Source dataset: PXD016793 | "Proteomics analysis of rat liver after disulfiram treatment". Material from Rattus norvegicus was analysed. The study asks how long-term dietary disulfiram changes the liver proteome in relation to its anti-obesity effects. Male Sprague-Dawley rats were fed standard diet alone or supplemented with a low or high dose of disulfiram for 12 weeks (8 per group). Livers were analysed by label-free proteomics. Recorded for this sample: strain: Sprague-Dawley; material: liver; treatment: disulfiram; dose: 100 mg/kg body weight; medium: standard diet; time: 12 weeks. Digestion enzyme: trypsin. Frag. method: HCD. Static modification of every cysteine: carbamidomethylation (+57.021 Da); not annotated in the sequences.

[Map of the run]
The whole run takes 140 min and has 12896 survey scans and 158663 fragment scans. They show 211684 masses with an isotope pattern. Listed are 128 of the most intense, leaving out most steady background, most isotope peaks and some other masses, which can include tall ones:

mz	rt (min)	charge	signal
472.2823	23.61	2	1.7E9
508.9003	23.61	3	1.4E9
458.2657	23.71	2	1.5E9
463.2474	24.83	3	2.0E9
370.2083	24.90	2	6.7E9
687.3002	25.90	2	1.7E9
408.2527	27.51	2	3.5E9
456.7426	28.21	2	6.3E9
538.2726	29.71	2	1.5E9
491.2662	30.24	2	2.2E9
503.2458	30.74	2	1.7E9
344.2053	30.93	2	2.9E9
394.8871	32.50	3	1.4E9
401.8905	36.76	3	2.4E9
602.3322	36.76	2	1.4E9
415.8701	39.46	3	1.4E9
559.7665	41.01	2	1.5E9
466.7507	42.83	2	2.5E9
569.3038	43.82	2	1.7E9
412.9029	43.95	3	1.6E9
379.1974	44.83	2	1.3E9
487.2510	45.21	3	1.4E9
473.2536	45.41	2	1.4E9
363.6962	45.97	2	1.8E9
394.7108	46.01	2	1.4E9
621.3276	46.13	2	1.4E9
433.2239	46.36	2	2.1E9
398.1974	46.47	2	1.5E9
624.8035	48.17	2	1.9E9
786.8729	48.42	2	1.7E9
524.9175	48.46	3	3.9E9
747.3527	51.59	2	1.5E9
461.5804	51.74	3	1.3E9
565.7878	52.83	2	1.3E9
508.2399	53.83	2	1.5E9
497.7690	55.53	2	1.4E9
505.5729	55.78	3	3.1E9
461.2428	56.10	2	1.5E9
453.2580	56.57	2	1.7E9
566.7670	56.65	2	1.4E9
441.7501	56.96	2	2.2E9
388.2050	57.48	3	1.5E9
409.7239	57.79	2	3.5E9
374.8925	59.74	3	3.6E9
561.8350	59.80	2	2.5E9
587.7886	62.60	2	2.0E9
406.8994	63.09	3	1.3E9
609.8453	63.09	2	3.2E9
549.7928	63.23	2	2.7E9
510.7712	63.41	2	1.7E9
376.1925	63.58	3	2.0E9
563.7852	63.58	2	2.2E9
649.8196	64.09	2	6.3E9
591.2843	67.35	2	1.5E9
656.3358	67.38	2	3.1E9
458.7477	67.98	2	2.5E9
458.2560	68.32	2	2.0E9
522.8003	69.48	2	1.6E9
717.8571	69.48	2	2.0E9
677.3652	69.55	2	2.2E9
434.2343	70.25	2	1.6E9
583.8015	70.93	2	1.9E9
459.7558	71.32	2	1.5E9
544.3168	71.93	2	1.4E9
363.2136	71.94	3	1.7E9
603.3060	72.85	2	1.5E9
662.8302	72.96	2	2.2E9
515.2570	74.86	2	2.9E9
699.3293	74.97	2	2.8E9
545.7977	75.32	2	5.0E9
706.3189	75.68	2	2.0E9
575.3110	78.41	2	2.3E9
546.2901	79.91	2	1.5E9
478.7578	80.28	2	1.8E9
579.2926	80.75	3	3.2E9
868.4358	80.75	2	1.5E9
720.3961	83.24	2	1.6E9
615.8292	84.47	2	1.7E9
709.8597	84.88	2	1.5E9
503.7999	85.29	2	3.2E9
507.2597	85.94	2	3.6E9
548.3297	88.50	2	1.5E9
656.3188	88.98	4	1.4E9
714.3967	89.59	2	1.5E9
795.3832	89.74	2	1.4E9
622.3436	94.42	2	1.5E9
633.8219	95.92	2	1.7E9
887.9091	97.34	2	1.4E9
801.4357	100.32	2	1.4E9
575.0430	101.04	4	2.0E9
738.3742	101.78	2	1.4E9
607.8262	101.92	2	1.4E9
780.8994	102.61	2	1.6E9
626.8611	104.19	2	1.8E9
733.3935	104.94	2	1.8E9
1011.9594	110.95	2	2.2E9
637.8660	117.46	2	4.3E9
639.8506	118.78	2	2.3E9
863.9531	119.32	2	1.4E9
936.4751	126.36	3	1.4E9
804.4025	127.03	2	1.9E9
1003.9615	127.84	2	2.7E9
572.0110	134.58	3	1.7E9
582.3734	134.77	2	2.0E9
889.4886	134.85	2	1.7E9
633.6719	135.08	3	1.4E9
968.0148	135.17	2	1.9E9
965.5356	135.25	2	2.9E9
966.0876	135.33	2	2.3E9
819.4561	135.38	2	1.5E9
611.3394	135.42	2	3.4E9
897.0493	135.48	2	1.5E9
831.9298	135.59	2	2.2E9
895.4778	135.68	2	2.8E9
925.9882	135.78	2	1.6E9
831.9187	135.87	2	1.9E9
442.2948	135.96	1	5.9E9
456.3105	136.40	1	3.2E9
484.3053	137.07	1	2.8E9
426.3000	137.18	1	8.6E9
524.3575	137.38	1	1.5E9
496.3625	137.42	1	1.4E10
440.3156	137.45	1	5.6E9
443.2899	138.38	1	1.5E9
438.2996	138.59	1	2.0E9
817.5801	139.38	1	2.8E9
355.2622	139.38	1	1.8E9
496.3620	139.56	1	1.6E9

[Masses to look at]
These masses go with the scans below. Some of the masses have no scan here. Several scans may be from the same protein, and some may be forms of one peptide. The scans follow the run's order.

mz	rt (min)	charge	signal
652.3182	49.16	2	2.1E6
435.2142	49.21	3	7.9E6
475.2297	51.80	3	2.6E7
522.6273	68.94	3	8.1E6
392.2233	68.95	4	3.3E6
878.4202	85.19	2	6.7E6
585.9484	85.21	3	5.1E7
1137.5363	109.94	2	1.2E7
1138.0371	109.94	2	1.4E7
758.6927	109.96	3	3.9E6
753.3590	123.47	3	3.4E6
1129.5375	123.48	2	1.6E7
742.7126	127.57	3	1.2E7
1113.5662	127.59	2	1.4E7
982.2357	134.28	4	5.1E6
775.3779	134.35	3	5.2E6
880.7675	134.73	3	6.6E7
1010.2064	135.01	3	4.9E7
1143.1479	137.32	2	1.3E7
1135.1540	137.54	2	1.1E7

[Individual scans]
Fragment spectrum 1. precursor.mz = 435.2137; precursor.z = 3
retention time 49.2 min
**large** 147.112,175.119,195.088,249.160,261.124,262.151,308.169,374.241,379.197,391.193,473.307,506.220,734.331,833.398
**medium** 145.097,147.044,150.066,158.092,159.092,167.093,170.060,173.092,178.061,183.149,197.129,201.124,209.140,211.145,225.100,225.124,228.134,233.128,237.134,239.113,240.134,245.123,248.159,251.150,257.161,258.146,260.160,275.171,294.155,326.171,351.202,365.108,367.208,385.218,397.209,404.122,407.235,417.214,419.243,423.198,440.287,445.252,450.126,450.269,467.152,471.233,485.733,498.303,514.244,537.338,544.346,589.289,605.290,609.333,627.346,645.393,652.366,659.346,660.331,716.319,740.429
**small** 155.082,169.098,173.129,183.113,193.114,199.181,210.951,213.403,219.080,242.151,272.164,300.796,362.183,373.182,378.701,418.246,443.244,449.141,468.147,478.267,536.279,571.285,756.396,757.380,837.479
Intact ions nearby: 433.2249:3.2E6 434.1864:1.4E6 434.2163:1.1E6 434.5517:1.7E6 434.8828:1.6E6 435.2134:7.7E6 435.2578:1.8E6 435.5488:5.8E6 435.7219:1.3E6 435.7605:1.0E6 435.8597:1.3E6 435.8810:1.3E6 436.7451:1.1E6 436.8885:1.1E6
Proposed sequence: YLGHVEVDESR [99%]
From: Protein numb homolog (Numb, Q2LC84)
Peak labels: 158.092 -> y_1-NH3, 175.119 -> y_1, 245.123 -> y_2-NH3, 249.160 -> a_2, 262.151 -> y_2, 294.155 -> int GHV, 308.169 -> int LGH, 373.182 -> y_3-H2O, 391.193 -> y_3, 423.198 -> int GHVE, 471.233 -> b_4, 485.733 -> y_8^2+, 506.220 -> y_4, 514.244 -> y_9^2+, 605.290 -> y_5, 716.319 -> y_6-H2O, 734.331 -> y_6, 833.398 -> y_7

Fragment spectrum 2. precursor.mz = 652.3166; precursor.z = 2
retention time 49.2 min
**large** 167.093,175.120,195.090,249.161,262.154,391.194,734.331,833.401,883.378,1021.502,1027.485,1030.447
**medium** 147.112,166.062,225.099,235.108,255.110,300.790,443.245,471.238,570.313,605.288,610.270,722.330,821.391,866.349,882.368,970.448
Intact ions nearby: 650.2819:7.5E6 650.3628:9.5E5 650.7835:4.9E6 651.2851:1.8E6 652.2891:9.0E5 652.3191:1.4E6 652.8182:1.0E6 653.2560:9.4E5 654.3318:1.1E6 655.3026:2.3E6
The same neutral mass as scan 1, at another charge and at about the same time. The peaks in common include that scan's b_4, y_1, y_2, y_3, y_5, y_6 and y_7.
Proposed sequence: YLGHVEVDESR [99%]
From: Protein numb homolog (Numb, Q2LC84)
Peak labels: 167.093 -> int GH-CO, 175.120 -> y_1, 195.090 -> int GH, 249.161 -> a_2, 262.154 -> y_2, 391.194 -> y_3, 443.245 -> a_4, 471.238 -> b_4, 570.313 -> b_5, 605.288 -> y_5, 734.331 -> y_6, 833.401 -> y_7, 970.448 -> y_8, 1027.485 -> y_9

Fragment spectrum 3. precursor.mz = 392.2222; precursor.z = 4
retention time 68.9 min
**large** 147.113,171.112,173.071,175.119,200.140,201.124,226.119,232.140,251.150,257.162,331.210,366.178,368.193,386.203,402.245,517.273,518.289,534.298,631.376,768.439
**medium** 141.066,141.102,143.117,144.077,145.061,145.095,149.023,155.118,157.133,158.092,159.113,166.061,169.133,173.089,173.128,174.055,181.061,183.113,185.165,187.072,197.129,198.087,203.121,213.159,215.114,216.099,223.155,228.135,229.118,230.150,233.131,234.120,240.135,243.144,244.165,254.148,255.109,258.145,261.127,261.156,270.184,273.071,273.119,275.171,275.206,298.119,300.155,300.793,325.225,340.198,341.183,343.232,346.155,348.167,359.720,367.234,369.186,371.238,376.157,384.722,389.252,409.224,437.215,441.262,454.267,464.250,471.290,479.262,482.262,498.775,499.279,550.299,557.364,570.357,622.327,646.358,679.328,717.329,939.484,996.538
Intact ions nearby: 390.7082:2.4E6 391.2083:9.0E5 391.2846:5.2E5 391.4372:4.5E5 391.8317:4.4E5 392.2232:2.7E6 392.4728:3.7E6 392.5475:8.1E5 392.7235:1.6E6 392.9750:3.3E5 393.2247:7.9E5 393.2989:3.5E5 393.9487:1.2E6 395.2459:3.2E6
Proposed sequence: LGSQLADLHLENKK [99%]
From: protein-ribulosamine 3-kinase (Fn3krp, F7F739)
Peak labels: 143.117 -> a_2, 147.113 -> y_1, 171.112 -> b_2, 230.150 -> a_3, 240.135 -> b_3-H2O, 255.109 -> int GSQ-H2O, 258.145 -> b_3, 273.119 -> int GSQ, 275.206 -> y_2, 300.155 -> int LAD, 366.178 -> int DLH, 368.193 -> b_4-H2O, 371.238 -> y_3-H2O, 384.722 -> y_6^2+, 386.203 -> b_4, 389.252 -> y_3, 437.215 -> int ADLH, 441.262 -> y_7^2+, 471.290 -> a_5, 479.262 -> int DLHL, 482.262 -> b_5-NH3, 498.775 -> y_8^2+, 499.279 -> b_5, 518.289 -> y_4, 534.298 -> y_9^2+, 631.376 -> y_5, 646.358 -> y_11-NH3^2+, 768.439 -> y_6, 996.538 -> y_8

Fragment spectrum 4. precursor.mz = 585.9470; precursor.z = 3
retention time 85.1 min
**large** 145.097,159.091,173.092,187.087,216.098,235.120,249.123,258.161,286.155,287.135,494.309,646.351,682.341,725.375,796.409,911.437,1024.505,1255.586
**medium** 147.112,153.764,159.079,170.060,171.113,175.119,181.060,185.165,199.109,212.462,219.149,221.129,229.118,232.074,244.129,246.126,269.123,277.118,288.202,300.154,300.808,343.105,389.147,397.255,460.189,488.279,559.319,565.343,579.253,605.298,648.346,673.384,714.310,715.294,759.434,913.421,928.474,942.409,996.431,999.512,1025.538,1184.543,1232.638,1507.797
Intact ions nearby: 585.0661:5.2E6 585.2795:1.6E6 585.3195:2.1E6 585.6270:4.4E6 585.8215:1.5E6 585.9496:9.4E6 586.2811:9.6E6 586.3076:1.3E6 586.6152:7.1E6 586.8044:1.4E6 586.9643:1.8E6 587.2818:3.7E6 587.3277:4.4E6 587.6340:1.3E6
Proposed sequence: VWSQACLDACAPHLK [99%]
From: Xylulose kinase (Xylb, Q3MIF4)
Peak labels: 147.112 -> y_1, 159.091 -> imm. W, 258.161 -> a_2, 269.123 -> int SQA-H2O, 286.155 -> b_2, 287.135 -> int SQA, 300.154 -> int LDA, 389.147 -> int CLD, 397.255 -> y_3, 494.309 -> y_4, 565.343 -> y_5, 725.375 -> y_6, 796.409 -> y_7, 911.437 -> y_8, 942.409 -> b_8-H2O, 1184.543 -> y_10, 1255.586 -> y_11

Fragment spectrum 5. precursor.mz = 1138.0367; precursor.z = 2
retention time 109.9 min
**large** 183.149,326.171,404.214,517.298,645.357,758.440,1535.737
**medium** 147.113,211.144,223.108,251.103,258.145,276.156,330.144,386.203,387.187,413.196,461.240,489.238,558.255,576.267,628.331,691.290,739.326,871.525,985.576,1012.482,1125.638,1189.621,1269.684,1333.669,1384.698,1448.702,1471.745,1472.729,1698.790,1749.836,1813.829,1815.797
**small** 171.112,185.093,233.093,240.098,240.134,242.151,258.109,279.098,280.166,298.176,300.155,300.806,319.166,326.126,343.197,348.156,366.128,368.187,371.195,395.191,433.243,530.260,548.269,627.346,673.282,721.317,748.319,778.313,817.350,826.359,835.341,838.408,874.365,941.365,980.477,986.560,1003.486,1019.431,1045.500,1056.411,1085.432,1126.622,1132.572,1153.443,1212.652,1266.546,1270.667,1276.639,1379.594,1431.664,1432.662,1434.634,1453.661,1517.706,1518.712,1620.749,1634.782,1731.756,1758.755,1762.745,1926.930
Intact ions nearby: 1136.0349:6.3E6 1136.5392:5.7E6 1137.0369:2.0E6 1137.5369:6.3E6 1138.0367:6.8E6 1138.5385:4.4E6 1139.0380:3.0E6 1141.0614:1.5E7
Proposed sequence: YSPIDYSDGSGM(ox)NLLQIQEK at M+1 [99%]
From: Xylulose kinase (Xylb, Q3MIF4)
Peak labels: 147.113 -> y_1, 183.149 -> int PI-CO, 185.093 -> int SP, 211.144 -> int PI, 223.108 -> a_2, 233.093 -> b_2-H2O, 240.098 -> int QE-H2O, 242.151 -> int LQ, 251.103 -> b_2, 258.109 -> int QE, 258.145 -> y_2-H2O, 276.156 -> y_2, 279.098 -> int DY, 280.166 -> int SPI-H2O, 298.176 -> int SPI, 326.171 -> int PID, 330.144 -> b_3-H2O, 348.156 -> b_3, 366.128 -> int DYS, 371.195 -> int IQE, 386.203 -> y_3-H2O, 387.187 -> y_3-NH3, 404.214 -> y_3, 433.243 -> a_4, 461.240 -> b_4, 489.238 -> int PIDY, 517.298 -> y_4, 548.269 -> a_5, 558.255 -> b_5-H2O, 576.267 -> b_5, 627.346 -> y_5-H2O, 628.331 -> y_5-NH3, 645.357 -> y_5, 691.290 -> int PIDYSD, 721.317 -> b_6-H2O, 739.326 -> b_6, 758.440 -> y_6, 826.359 -> b_7, 871.525 -> y_7, 985.576 -> y_8, 1003.486 -> y_18-H2O^2+, 1012.482 -> y_18^2+, 1085.432 -> b_10, 1189.621 -> y_10, 1212.652 -> y_11-CH4SO, 1269.684 -> y_12-CH4SO, 1333.669 -> y_12, 1384.698 -> y_13-CH4SO, 1431.664 -> y_13-NH3, 1432.662 -> y_13-NH3 isotope, 1448.702 -> y_13, 1471.745 -> y_14-CH4SO, 1518.712 -> y_14-NH3, 1535.737 -> y_14, 1698.790 -> y_15, 1749.836 -> y_16-CH4SO, 1813.829 -> y_16, 1926.930 -> y_17

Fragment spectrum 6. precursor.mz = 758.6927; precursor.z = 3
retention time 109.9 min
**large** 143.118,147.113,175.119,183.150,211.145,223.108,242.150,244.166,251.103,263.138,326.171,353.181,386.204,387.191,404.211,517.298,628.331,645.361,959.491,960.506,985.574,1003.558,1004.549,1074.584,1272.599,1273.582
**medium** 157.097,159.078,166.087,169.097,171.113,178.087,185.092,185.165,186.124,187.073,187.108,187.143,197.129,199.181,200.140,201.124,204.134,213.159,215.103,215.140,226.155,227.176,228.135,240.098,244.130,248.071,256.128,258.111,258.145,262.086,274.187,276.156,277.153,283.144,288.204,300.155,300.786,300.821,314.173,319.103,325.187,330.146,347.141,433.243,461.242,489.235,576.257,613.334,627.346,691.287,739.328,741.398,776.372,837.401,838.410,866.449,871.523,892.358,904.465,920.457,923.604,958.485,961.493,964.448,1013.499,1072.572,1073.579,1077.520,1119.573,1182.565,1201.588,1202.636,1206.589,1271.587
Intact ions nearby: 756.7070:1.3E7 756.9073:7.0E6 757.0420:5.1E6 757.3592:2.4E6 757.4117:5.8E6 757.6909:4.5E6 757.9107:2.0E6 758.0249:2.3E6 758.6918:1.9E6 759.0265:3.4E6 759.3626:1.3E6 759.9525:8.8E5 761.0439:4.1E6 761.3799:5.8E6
Proposed sequence: YSPIDYSDGSGM(ox)NLLQIQEK [99%]
From: Xylulose kinase (Xylb, Q3MIF4)
Peak labels: 147.113 -> y_1, 223.108 -> a_2, 251.103 -> b_2, 258.145 -> y_2-H2O, 276.156 -> y_2, 314.173 -> y_5-H2O^2+, 326.171 -> int PID, 330.146 -> b_3-H2O, 386.204 -> y_3-H2O, 387.191 -> y_3-NH3, 404.211 -> y_3, 433.243 -> a_4, 461.242 -> b_4, 489.235 -> int PIDY, 517.298 -> y_4, 576.257 -> b_5, 627.346 -> y_5-H2O, 628.331 -> y_5-NH3, 645.361 -> y_5, 739.328 -> b_6, 871.523 -> y_7, 985.574 -> y_8

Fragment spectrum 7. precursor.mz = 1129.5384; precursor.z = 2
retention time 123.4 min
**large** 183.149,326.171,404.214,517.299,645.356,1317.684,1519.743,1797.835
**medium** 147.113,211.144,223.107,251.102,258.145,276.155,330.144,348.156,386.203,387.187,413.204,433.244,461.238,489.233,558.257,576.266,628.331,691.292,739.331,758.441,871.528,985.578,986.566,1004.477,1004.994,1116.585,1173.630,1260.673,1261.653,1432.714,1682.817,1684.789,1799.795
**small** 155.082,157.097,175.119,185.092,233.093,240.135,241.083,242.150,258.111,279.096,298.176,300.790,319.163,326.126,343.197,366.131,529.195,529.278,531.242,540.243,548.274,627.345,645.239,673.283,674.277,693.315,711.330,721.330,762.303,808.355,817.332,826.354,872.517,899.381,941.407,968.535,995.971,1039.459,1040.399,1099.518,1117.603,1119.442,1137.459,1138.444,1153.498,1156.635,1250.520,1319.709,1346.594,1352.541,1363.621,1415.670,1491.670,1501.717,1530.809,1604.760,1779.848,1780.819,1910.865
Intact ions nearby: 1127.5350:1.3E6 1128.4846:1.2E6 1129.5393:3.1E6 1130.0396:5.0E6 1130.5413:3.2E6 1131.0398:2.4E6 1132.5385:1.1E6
Compared with scan 6, the neutral mass is about 15.99 Da lighter. Shared peaks include that scan's b_6, y_1, y_2, y_3, y_4, y_5, y_7 and y_8.
Proposed sequence: YSPIDYSDGSGMNLLQIQEK [99%]
From: Xylulose kinase (Xylb, Q3MIF4)
Peak labels: 147.113 -> y_1, 157.097 -> int SP-CO, 183.149 -> int PI-CO, 185.092 -> int SP, 211.144 -> int PI, 223.107 -> a_2, 233.093 -> b_2-H2O, 242.150 -> int LQ, 251.102 -> b_2, 258.111 -> int QE, 258.145 -> y_2-H2O, 276.155 -> y_2, 279.096 -> int DY, 298.176 -> int SPI, 326.171 -> int PID, 330.144 -> b_3-H2O, 348.156 -> b_3, 366.131 -> int DYS, 386.203 -> y_3-H2O, 387.187 -> y_3-NH3, 404.214 -> y_3, 413.204 -> int SPID, 433.244 -> a_4, 461.238 -> b_4, 489.233 -> int PIDY, 517.299 -> y_4, 548.274 -> a_5, 558.257 -> b_5-H2O, 576.266 -> b_5, 627.345 -> y_5-H2O, 628.331 -> y_5-NH3, 645.356 -> y_5, 691.292 -> int PIDYSD, 711.330 -> a_6, 721.330 -> b_6-H2O, 739.331 -> b_6, 758.441 -> y_6, 808.355 -> b_7-H2O, 826.354 -> b_7, 871.528 -> y_7, 968.535 -> y_8-NH3, 985.578 -> y_8, 995.971 -> y_18-NH3^2+, 1004.477 -> y_18^2+, 1173.630 -> y_10, 1260.673 -> y_11, 1317.684 -> y_12, 1415.670 -> y_13-NH3, 1432.714 -> y_13, 1501.717 -> y_14-H2O, 1519.743 -> y_14, 1682.817 -> y_15, 1779.848 -> y_16-H2O, 1780.819 -> y_16-NH3, 1797.835 -> y_16

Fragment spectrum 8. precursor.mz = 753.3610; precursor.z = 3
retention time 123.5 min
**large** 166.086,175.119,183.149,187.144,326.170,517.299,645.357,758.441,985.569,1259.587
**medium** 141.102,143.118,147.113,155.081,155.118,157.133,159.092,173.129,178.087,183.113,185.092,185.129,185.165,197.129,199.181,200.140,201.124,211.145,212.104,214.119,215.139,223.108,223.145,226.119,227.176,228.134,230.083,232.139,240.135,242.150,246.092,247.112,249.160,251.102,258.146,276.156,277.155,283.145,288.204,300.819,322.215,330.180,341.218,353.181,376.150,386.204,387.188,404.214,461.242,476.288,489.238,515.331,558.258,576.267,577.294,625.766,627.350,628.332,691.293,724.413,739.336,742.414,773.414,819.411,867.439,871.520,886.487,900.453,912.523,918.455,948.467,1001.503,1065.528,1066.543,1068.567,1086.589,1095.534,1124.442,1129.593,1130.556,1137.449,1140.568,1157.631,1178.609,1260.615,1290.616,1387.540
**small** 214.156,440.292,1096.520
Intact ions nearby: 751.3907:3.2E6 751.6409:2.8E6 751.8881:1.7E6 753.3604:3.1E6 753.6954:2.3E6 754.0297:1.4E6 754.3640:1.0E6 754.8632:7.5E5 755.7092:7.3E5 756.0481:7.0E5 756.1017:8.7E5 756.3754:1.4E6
The same neutral mass as scan 7, at another charge and at about the same time. Recurring here: scan 7's y_1, y_2, y_3, y_4, y_5, y_6, y_7 and y_8.
Proposed sequence: YSPIDYSDGSGMNLLQIQEK [99%]
From: Xylulose kinase (Xylb, Q3MIF4)
Peak labels: 147.113 -> y_1, 223.108 -> a_2, 251.102 -> b_2, 258.146 -> y_2-H2O, 276.156 -> y_2, 326.170 -> int PID, 341.218 -> int NLL, 386.204 -> y_3-H2O, 387.188 -> y_3-NH3, 404.214 -> y_3, 461.242 -> b_4, 489.238 -> int PIDY, 517.299 -> y_4, 558.258 -> b_5-H2O, 576.267 -> b_5, 627.350 -> y_5-H2O, 628.332 -> y_5-NH3, 645.357 -> y_5, 691.293 -> int PIDYSD, 739.336 -> b_6, 758.441 -> y_6, 871.520 -> y_7, 985.569 -> y_8, 1387.540 -> b_13

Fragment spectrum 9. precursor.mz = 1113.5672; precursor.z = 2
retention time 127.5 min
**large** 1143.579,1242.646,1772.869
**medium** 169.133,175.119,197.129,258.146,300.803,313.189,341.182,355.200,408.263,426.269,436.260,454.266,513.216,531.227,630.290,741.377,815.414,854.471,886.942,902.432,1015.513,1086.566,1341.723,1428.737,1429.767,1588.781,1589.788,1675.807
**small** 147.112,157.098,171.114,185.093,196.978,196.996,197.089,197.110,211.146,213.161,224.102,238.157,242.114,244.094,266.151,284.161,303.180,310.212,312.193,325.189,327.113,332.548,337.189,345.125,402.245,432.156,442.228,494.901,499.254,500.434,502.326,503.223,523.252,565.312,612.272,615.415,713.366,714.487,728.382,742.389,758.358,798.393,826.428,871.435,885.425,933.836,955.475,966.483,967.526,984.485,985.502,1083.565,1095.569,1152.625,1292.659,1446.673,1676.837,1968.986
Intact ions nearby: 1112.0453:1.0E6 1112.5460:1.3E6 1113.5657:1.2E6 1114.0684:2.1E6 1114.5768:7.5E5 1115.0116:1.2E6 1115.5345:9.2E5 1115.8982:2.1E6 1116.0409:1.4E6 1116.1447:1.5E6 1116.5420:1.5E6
Proposed sequence: LGSPVPSCSVVGAISSYYVQR [99%]
From: Xylulose kinase (Xylb, Q3MIF4)
Peak labels: 157.098 -> int VG, 169.133 -> int PV-CO, 171.114 -> b_2, 175.119 -> y_1, 185.093 -> int SP, 197.129 -> int PV, 224.102 -> int GSP-H2O, 242.114 -> int GSP, 258.146 -> b_3, 266.151 -> int SPV-H2O, 284.161 -> int SPV, 303.180 -> y_2, 327.113 -> int PSC-H2O, 337.189 -> b_4-H2O, 341.182 -> int GSPV, 345.125 -> int PSC, 355.200 -> b_4, 402.245 -> y_3, 426.269 -> a_5, 432.156 -> int PSCS, 436.260 -> b_5-H2O, 454.266 -> b_5, 531.227 -> int PSCSV, 565.312 -> y_4, 630.290 -> int PSCSVV, 728.382 -> y_5, 798.393 -> b_8, 815.414 -> y_6, 885.425 -> b_9, 886.942 -> y_16^2+, 902.432 -> y_7, 966.483 -> b_10-H2O, 984.485 -> b_10, 1015.513 -> y_8, 1083.565 -> b_11, 1086.566 -> y_9, 1143.579 -> y_10, 1242.646 -> y_11, 1341.723 -> y_12, 1428.737 -> y_13, 1588.781 -> y_14, 1589.788 -> y_14 isotope, 1675.807 -> y_15, 1772.869 -> y_16, 1968.986 -> y_18

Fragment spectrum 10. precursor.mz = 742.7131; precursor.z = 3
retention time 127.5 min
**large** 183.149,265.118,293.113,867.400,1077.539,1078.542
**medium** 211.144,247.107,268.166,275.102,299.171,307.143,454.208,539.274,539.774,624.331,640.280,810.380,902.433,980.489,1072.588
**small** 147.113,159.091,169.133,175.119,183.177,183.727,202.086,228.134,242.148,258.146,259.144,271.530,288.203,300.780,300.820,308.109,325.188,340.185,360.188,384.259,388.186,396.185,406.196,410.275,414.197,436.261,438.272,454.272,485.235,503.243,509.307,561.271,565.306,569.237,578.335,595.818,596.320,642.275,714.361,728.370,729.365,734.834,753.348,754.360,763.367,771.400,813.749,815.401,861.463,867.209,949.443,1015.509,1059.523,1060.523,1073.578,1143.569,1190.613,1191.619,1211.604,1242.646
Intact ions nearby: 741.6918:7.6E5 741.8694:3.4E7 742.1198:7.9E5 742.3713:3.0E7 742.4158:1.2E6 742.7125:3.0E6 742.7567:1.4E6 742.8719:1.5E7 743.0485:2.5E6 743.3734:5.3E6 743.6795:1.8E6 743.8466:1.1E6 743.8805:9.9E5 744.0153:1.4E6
The same neutral mass as scan 9, at another charge and at about the same time. Shared peaks include scan 9's y_1, y_4, y_5, y_6, y_7, y_8, y_10 and y_11.
Proposed sequence: LGSPVPSCSVVGAISSYYVQR [90%]
From: Xylulose kinase (Xylb, Q3MIF4)
Peak labels: 175.119 -> y_1, 258.146 -> b_3, 565.306 -> y_4, 728.370 -> y_5, 815.401 -> y_6, 867.400 -> b_9-H2O, 902.433 -> y_7, 1015.509 -> y_8, 1143.569 -> y_10, 1211.604 -> b_13, 1242.646 -> y_11

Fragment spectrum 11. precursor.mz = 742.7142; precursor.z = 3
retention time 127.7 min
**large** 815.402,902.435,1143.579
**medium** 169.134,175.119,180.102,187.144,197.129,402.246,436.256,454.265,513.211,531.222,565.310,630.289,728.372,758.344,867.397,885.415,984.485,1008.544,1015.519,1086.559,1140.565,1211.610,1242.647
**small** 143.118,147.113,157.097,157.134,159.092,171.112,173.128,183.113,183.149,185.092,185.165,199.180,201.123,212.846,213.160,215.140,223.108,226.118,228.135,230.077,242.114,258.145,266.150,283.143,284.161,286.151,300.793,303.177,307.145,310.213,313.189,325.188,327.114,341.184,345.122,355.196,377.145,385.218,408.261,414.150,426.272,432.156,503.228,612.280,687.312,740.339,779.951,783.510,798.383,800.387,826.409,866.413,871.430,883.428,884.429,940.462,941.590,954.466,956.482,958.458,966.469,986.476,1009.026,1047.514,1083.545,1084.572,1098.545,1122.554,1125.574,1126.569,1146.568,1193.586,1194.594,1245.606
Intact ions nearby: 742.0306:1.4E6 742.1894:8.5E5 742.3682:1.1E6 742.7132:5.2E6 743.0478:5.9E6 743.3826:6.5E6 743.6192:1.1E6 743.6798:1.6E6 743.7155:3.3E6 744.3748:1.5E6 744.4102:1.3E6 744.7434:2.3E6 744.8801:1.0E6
The same neutral mass as scan 9, at another charge and at about the same time. Recurring here: scan 9's y_4, y_5, y_6, y_7, y_8, y_9, y_10 and y_11.
Proposed sequence: LGSPVPSCSVVGAISSYYVQR [99%]
From: Xylulose kinase (Xylb, Q3MIF4)
Peak labels: 143.118 -> a_2, 157.097 -> int VG, 169.134 -> int PV-CO, 171.112 -> b_2, 173.128 -> int IS-CO, 175.119 -> y_1, 183.113 -> int IS-H2O, 185.092 -> int SP, 197.129 -> int PV, 201.123 -> int IS, 228.135 -> int VQ, 242.114 -> int GSP, 258.145 -> b_3, 266.150 -> int SPV-H2O, 284.161 -> int SPV, 286.151 -> y_2-NH3, 303.177 -> y_2, 327.114 -> int PSC-H2O, 341.184 -> int GSPV, 345.122 -> int PSC, 355.196 -> b_4, 385.218 -> y_3-NH3, 402.246 -> y_3, 426.272 -> a_5, 432.156 -> int PSCS, 436.256 -> b_5-H2O, 454.265 -> b_5, 531.222 -> int PSCSV, 565.310 -> y_4, 630.289 -> int PSCSVV, 728.372 -> y_5, 798.383 -> b_8, 815.402 -> y_6, 867.397 -> b_9-H2O, 884.429 -> y_7-H2O, 885.415 -> b_9, 902.435 -> y_7, 956.482 -> a_10, 966.469 -> b_10-H2O, 984.485 -> b_10, 1015.519 -> y_8, 1083.545 -> b_11, 1086.559 -> y_9, 1122.554 -> b_12-H2O, 1125.574 -> y_10-H2O, 1126.569 -> y_10-H2O isotope, 1140.565 -> b_12, 1143.579 -> y_10, 1211.610 -> b_13, 1242.647 -> y_11

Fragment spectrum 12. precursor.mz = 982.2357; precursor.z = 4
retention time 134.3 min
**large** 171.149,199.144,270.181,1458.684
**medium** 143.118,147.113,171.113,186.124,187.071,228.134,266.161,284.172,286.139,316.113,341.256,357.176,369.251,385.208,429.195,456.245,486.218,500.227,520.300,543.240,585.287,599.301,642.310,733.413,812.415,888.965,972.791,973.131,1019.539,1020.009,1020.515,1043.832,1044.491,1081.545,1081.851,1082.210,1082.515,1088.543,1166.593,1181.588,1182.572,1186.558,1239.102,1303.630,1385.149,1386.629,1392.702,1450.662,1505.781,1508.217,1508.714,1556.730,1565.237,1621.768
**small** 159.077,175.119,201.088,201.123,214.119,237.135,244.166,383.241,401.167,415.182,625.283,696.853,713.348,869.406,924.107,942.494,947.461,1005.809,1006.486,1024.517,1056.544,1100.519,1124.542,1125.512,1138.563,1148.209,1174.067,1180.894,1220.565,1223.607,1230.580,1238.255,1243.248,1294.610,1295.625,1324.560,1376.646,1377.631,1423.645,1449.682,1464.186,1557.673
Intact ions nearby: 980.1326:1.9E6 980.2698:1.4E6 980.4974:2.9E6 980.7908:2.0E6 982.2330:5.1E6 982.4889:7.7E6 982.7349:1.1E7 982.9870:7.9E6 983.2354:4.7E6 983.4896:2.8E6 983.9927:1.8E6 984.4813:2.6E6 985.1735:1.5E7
Proposed sequence: VVAVDAELNVFYEDSVHFDRDLPEFGTQGGVHVHK [99%]
From: Xylulose kinase (Xylb, Q3MIF4)
Peak labels: 143.118 -> int VA-CO, 147.113 -> y_1, 159.077 -> int GT, 171.113 -> int VA, 171.149 -> a_2, 186.124 -> int NV-CO, 187.071 -> int DA, 199.144 -> b_2, 201.088 -> int AE, 214.119 -> int NV, 228.134 -> int LN, 237.135 -> int VH, 266.161 -> y_2-H2O, 270.181 -> b_3, 284.172 -> y_2, 286.139 -> int AVD, 316.113 -> int DAE, 341.256 -> a_4, 357.176 -> int ELN, 369.251 -> b_4, 383.241 -> y_3, 385.208 -> int VAVD, 415.182 -> int VDAE, 429.195 -> int DAEL, 456.245 -> int ELNV, 520.300 -> y_4, 696.853 -> y_13^2+, 733.413 -> y_7, 869.406 -> y_23^3+, 888.965 -> y_16^2+, 972.791 -> y_25^3+, 973.131 -> y_25^3+ isotope, 1005.809 -> y_26^3+, 1019.539 -> y_10, 1020.009 -> y_18^2+, 1020.515 -> y_18^2+ isotope, 1043.832 -> y_27^3+, 1081.545 -> y_28^3+, 1088.543 -> y_19^2+, 1124.542 -> y_29^3+, 1148.209 -> y_30^3+, 1166.593 -> y_11, 1181.588 -> y_21^2+, 1186.558 -> y_31^3+, 1230.580 -> y_22-NH3^2+, 1239.102 -> y_22^2+, 1243.248 -> y_33^3+, 1294.610 -> y_23-H2O^2+, 1295.625 -> y_12, 1303.630 -> y_23^2+, 1376.646 -> y_24-NH3^2+, 1385.149 -> y_24^2+, 1392.702 -> y_13, 1449.682 -> y_25-H2O^2+, 1458.684 -> y_25^2+, 1505.781 -> y_14, 1508.217 -> y_26^2+, 1508.714 -> y_26^2+ isotope, 1556.730 -> y_27-NH3^2+, 1565.237 -> y_27^2+, 1621.768 -> y_28^2+

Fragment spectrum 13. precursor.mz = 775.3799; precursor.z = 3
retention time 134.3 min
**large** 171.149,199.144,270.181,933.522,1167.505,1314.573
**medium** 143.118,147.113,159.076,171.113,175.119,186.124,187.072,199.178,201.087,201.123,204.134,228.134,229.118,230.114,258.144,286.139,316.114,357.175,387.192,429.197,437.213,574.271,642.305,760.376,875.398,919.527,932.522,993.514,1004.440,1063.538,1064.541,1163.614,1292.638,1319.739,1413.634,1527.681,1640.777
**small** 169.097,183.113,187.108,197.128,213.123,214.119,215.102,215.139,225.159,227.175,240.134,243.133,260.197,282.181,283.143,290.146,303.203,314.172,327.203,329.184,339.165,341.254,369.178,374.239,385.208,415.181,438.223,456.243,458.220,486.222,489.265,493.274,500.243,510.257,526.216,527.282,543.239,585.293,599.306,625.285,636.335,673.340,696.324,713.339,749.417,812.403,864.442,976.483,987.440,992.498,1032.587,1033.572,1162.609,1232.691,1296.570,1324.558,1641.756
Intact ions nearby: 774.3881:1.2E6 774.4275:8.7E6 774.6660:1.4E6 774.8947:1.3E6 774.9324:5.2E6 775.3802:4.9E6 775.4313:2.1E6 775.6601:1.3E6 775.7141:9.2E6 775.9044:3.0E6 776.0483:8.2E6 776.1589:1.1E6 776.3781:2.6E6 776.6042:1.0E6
Proposed sequence: VVAVDAELNVFYEDSVHFDR [99%]
From: Xylulose kinase (Xylb, Q3MIF4)
Peak labels: 143.118 -> int VA-CO, 159.076 -> int DA-CO, 169.097 -> int SV-H2O, 171.113 -> int VA, 171.149 -> a_2, 175.119 -> y_1, 186.124 -> int NV-CO, 187.072 -> int DA, 187.108 -> int SV, 199.144 -> b_2, 201.087 -> int AE, 214.119 -> int NV, 215.102 -> int VD, 215.139 -> int EL-CO, 228.134 -> int LN, 243.133 -> int EL, 270.181 -> b_3, 286.139 -> int AVD, 290.146 -> y_2, 314.172 -> int AEL, 316.114 -> int DAE, 327.203 -> int LNV, 339.165 -> int ELN-H2O, 357.175 -> int ELN, 385.208 -> int VAVD, 415.181 -> int VDAE, 429.197 -> y_7-H2O^2+, 437.213 -> y_3, 456.243 -> int ELNV, 574.271 -> y_4, 673.340 -> y_5, 760.376 -> y_6, 875.398 -> y_7, 993.514 -> b_10-NH3, 1004.440 -> y_8, 1167.505 -> y_9, 1296.570 -> y_10-H2O, 1314.573 -> y_10, 1413.634 -> y_11, 1527.681 -> y_12, 1640.777 -> y_13

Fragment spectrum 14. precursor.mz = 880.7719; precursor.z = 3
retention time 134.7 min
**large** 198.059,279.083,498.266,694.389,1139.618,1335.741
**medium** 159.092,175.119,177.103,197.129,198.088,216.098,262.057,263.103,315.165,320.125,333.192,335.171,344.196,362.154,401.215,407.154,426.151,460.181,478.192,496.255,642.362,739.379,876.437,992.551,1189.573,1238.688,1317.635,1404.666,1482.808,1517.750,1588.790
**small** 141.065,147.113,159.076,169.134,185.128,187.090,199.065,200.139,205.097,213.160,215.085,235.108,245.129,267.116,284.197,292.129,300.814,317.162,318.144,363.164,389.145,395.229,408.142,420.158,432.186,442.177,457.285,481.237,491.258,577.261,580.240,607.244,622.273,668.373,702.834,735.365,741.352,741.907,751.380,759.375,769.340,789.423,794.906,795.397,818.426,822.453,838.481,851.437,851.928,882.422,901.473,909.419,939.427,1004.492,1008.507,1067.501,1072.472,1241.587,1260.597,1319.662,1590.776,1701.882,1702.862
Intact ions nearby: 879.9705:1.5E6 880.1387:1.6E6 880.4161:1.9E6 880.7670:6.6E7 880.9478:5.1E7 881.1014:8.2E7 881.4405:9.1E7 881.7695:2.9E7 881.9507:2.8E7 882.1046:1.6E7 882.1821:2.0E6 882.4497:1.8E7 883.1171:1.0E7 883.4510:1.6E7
Proposed sequence: ASGFDFSQVLALSGAGQQHGSVYWK [90%]
From: Xylulose kinase (Xylb, Q3MIF4)
Peak labels: 141.065 -> b_2-H2O, 147.113 -> y_1, 159.076 -> b_2, 159.092 -> imm. W, 198.088 -> b_3-H2O, 216.098 -> b_3, 284.197 -> int VLA, 292.129 -> int SGF, 315.165 -> int SQV, 320.125 -> int GFD, 333.192 -> y_2, 335.171 -> a_4, 363.164 -> b_4, 407.154 -> int SGFD, 460.181 -> b_5-H2O, 478.192 -> b_5, 496.255 -> y_3, 607.244 -> b_6-H2O, 702.834 -> y_13^2+, 739.379 -> y_6, 759.375 -> y_14^2+, 794.906 -> y_15^2+, 851.437 -> y_16^2+, 876.437 -> y_7, 939.427 -> b_9, 1004.492 -> y_8, 1008.507 -> y_19^2+, 1189.573 -> y_10, 1260.597 -> y_11, 1317.635 -> y_12, 1404.666 -> y_13, 1517.750 -> y_14, 1588.790 -> y_15, 1701.882 -> y_16
Apparently also in the isolation window: M(ox)MFPVFLGQPVPPER [z=2] - 175.119 -> y_1, 279.083 -> b_2, 401.215 -> y_3, 426.151 -> b_3, 498.266 -> y_4, 622.273 -> b_5, 694.389 -> y_6, 769.340 -> b_6, 882.422 -> b_7, 992.551 -> y_9, 1067.501 -> b_9, 1139.618 -> y_10, 1238.688 -> y_11, 1335.741 -> y_12, 1482.808 -> y_13

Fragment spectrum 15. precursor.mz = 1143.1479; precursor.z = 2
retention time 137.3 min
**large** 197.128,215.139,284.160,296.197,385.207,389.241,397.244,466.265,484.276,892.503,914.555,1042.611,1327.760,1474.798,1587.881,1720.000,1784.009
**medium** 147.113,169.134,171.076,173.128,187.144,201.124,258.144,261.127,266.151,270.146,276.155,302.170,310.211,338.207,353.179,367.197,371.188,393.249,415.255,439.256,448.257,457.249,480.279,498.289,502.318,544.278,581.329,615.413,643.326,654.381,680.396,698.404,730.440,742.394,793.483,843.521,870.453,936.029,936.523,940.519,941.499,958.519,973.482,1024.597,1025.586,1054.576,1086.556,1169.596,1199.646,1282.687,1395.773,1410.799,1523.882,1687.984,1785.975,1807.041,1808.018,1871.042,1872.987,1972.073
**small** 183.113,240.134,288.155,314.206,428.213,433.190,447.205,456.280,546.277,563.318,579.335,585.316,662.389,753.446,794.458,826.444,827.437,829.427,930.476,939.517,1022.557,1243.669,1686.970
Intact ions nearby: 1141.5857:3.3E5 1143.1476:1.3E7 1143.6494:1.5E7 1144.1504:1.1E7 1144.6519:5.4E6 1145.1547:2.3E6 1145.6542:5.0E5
Proposed sequence: LTVTSPVLM(ox)WVQALDLILEK [99%]
From: Xylulose kinase (Xylb, Q3MIF4)
Peak labels: 147.113 -> y_1, 173.128 -> int TV-CO, 183.113 -> int TV-H2O, 187.144 -> a_2, 197.128 -> b_2-H2O, 201.124 -> int TV, 215.139 -> b_2, 258.144 -> y_2-H2O, 261.127 -> int LM(ox), 266.151 -> int SPV-H2O, 270.146 -> int VTS-H2O, 276.155 -> y_2, 284.160 -> int SPV, 288.155 -> int VTS, 296.197 -> b_3-H2O, 302.170 -> int TVT, 310.211 -> int PVL, 314.206 -> b_3, 385.207 -> int VTSP, 389.241 -> y_3, 397.244 -> b_4-H2O, 415.255 -> b_4, 428.213 -> int QALD, 433.190 -> int M(ox)WV, 447.205 -> int LM(ox)W, 457.249 -> int PVLM(ox), 484.276 -> b_5-H2O, 502.318 -> y_4, 546.277 -> int VLM(ox)W, 581.329 -> b_6-H2O, 615.413 -> y_5, 643.326 -> int PVLM(ox)W, 680.396 -> b_7-H2O, 698.404 -> b_7, 730.440 -> y_6, 742.394 -> int PVLM(ox)WV, 793.483 -> b_8-H2O, 794.458 -> y_13^2+, 843.521 -> y_7, 892.503 -> y_15^2+, 914.555 -> y_8, 936.029 -> y_16^2+, 936.523 -> y_16^2+ isotope, 940.519 -> b_9-H2O, 958.519 -> b_9, 1024.597 -> y_9-H2O, 1025.586 -> y_9-NH3, 1042.611 -> y_9, 1243.669 -> b_11, 1327.760 -> y_11, 1410.799 -> y_12-CH4SO, 1474.798 -> y_12, 1523.882 -> y_13-CH4SO, 1587.881 -> y_13, 1686.970 -> y_14, 1687.984 -> y_14 isotope, 1720.000 -> y_15-CH4SO, 1784.009 -> y_15, 1807.041 -> y_16-CH4SO, 1871.042 -> y_16, 1972.073 -> y_17

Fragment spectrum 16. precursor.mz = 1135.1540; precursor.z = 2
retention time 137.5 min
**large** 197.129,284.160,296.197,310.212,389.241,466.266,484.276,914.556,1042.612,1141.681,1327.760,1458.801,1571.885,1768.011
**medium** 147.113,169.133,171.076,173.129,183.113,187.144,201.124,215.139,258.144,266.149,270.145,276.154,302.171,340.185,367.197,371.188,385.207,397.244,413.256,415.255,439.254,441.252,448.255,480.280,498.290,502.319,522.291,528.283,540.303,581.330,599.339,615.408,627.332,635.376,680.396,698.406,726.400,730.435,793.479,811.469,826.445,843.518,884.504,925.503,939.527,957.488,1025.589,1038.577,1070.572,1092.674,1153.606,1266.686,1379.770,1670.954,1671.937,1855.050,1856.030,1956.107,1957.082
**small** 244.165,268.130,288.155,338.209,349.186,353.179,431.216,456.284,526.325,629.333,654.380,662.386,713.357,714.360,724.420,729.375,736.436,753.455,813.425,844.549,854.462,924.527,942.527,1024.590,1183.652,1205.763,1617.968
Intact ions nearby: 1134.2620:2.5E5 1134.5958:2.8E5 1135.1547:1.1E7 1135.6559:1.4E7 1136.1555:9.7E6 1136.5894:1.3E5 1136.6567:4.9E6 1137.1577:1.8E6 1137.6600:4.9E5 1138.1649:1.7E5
Against scan 15, the neutral mass is about 15.99 Da lighter. Shared peaks include that scan's y_3, y_4, y_5, y_6, y_7, y_8, y_9 and y_11. Moved by the same mass: scan 15's b_9 to 942.527, y_12 to 1458.801, y_13 to 1571.885, y_14 to 1670.954, y_15 to 1768.011.
Proposed sequence: LTVTSPVLMWVQALDLILEK [99%]
From: Xylulose kinase (Xylb, Q3MIF4)
Peak labels: 147.113 -> y_1, 173.129 -> int TV-CO, 183.113 -> int TV-H2O, 187.144 -> a_2, 197.129 -> b_2-H2O, 201.124 -> int TV, 215.139 -> b_2, 258.144 -> y_2-H2O, 266.149 -> int SPV-H2O, 270.145 -> int VTS-H2O, 276.154 -> y_2, 284.160 -> int SPV, 288.155 -> int VTS, 296.197 -> b_3-H2O, 302.171 -> int TVT, 310.212 -> int PVL, 385.207 -> int VTSP, 389.241 -> y_3, 397.244 -> b_4-H2O, 415.255 -> b_4, 441.252 -> int PVLM, 484.276 -> b_5-H2O, 502.319 -> y_4, 581.330 -> b_6-H2O, 599.339 -> b_6, 615.408 -> y_5, 627.332 -> int PVLMW, 680.396 -> b_7-H2O, 698.406 -> b_7, 726.400 -> int PVLMWV, 730.435 -> y_6, 793.479 -> b_8-H2O, 843.518 -> y_7, 884.504 -> y_15^2+, 914.556 -> y_8, 924.527 -> b_9-H2O, 942.527 -> b_9, 1025.589 -> y_9-NH3, 1042.612 -> y_9, 1141.681 -> y_10, 1327.760 -> y_11, 1458.801 -> y_12, 1571.885 -> y_13, 1670.954 -> y_14, 1768.011 -> y_15, 1855.050 -> y_16

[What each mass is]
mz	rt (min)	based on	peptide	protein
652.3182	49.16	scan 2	YLGHVEVDESR	Numb
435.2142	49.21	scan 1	YLGHVEVDESR	Numb
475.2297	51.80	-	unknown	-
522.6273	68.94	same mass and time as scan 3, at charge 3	LGSQLADLHLENKK	Fn3krp
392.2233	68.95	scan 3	LGSQLADLHLENKK	Fn3krp
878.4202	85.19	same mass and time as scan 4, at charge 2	VWSQACLDACAPHLK	Xylb
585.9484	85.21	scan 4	VWSQACLDACAPHLK	Xylb
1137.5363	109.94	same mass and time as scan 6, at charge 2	YSPIDYSDGSGM(ox)NLLQIQEK	Xylb
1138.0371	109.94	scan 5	YSPIDYSDGSGM(ox)NLLQIQEK at M+1	Xylb
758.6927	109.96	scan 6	YSPIDYSDGSGM(ox)NLLQIQEK	Xylb
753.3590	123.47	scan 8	YSPIDYSDGSGMNLLQIQEK	Xylb
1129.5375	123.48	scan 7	YSPIDYSDGSGMNLLQIQEK	Xylb
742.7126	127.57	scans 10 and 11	LGSPVPSCSVVGAISSYYVQR	Xylb
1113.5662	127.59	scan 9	LGSPVPSCSVVGAISSYYVQR	Xylb
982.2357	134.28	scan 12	VVAVDAELNVFYEDSVHFDRDLPEFGTQGGVHVHK	Xylb
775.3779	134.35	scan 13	VVAVDAELNVFYEDSVHFDR	Xylb
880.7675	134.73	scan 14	ASGFDFSQVLALSGAGQQHGSVYWK	Xylb
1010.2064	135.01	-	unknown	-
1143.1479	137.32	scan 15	LTVTSPVLM(ox)WVQALDLILEK	Xylb
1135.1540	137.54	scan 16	LTVTSPVLMWVQALDLILEK	Xylb

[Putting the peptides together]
- Scans 4, 5, 6, 7, 8, 9, 10, 11, 12, 13, 14, 15 and 16: 7 peptides of Xylulose kinase (Xylb, Q3MIF4). These scans cover residues 22-56, 59-78, 81-105, 208-242 and 245-265 of its 536 residues.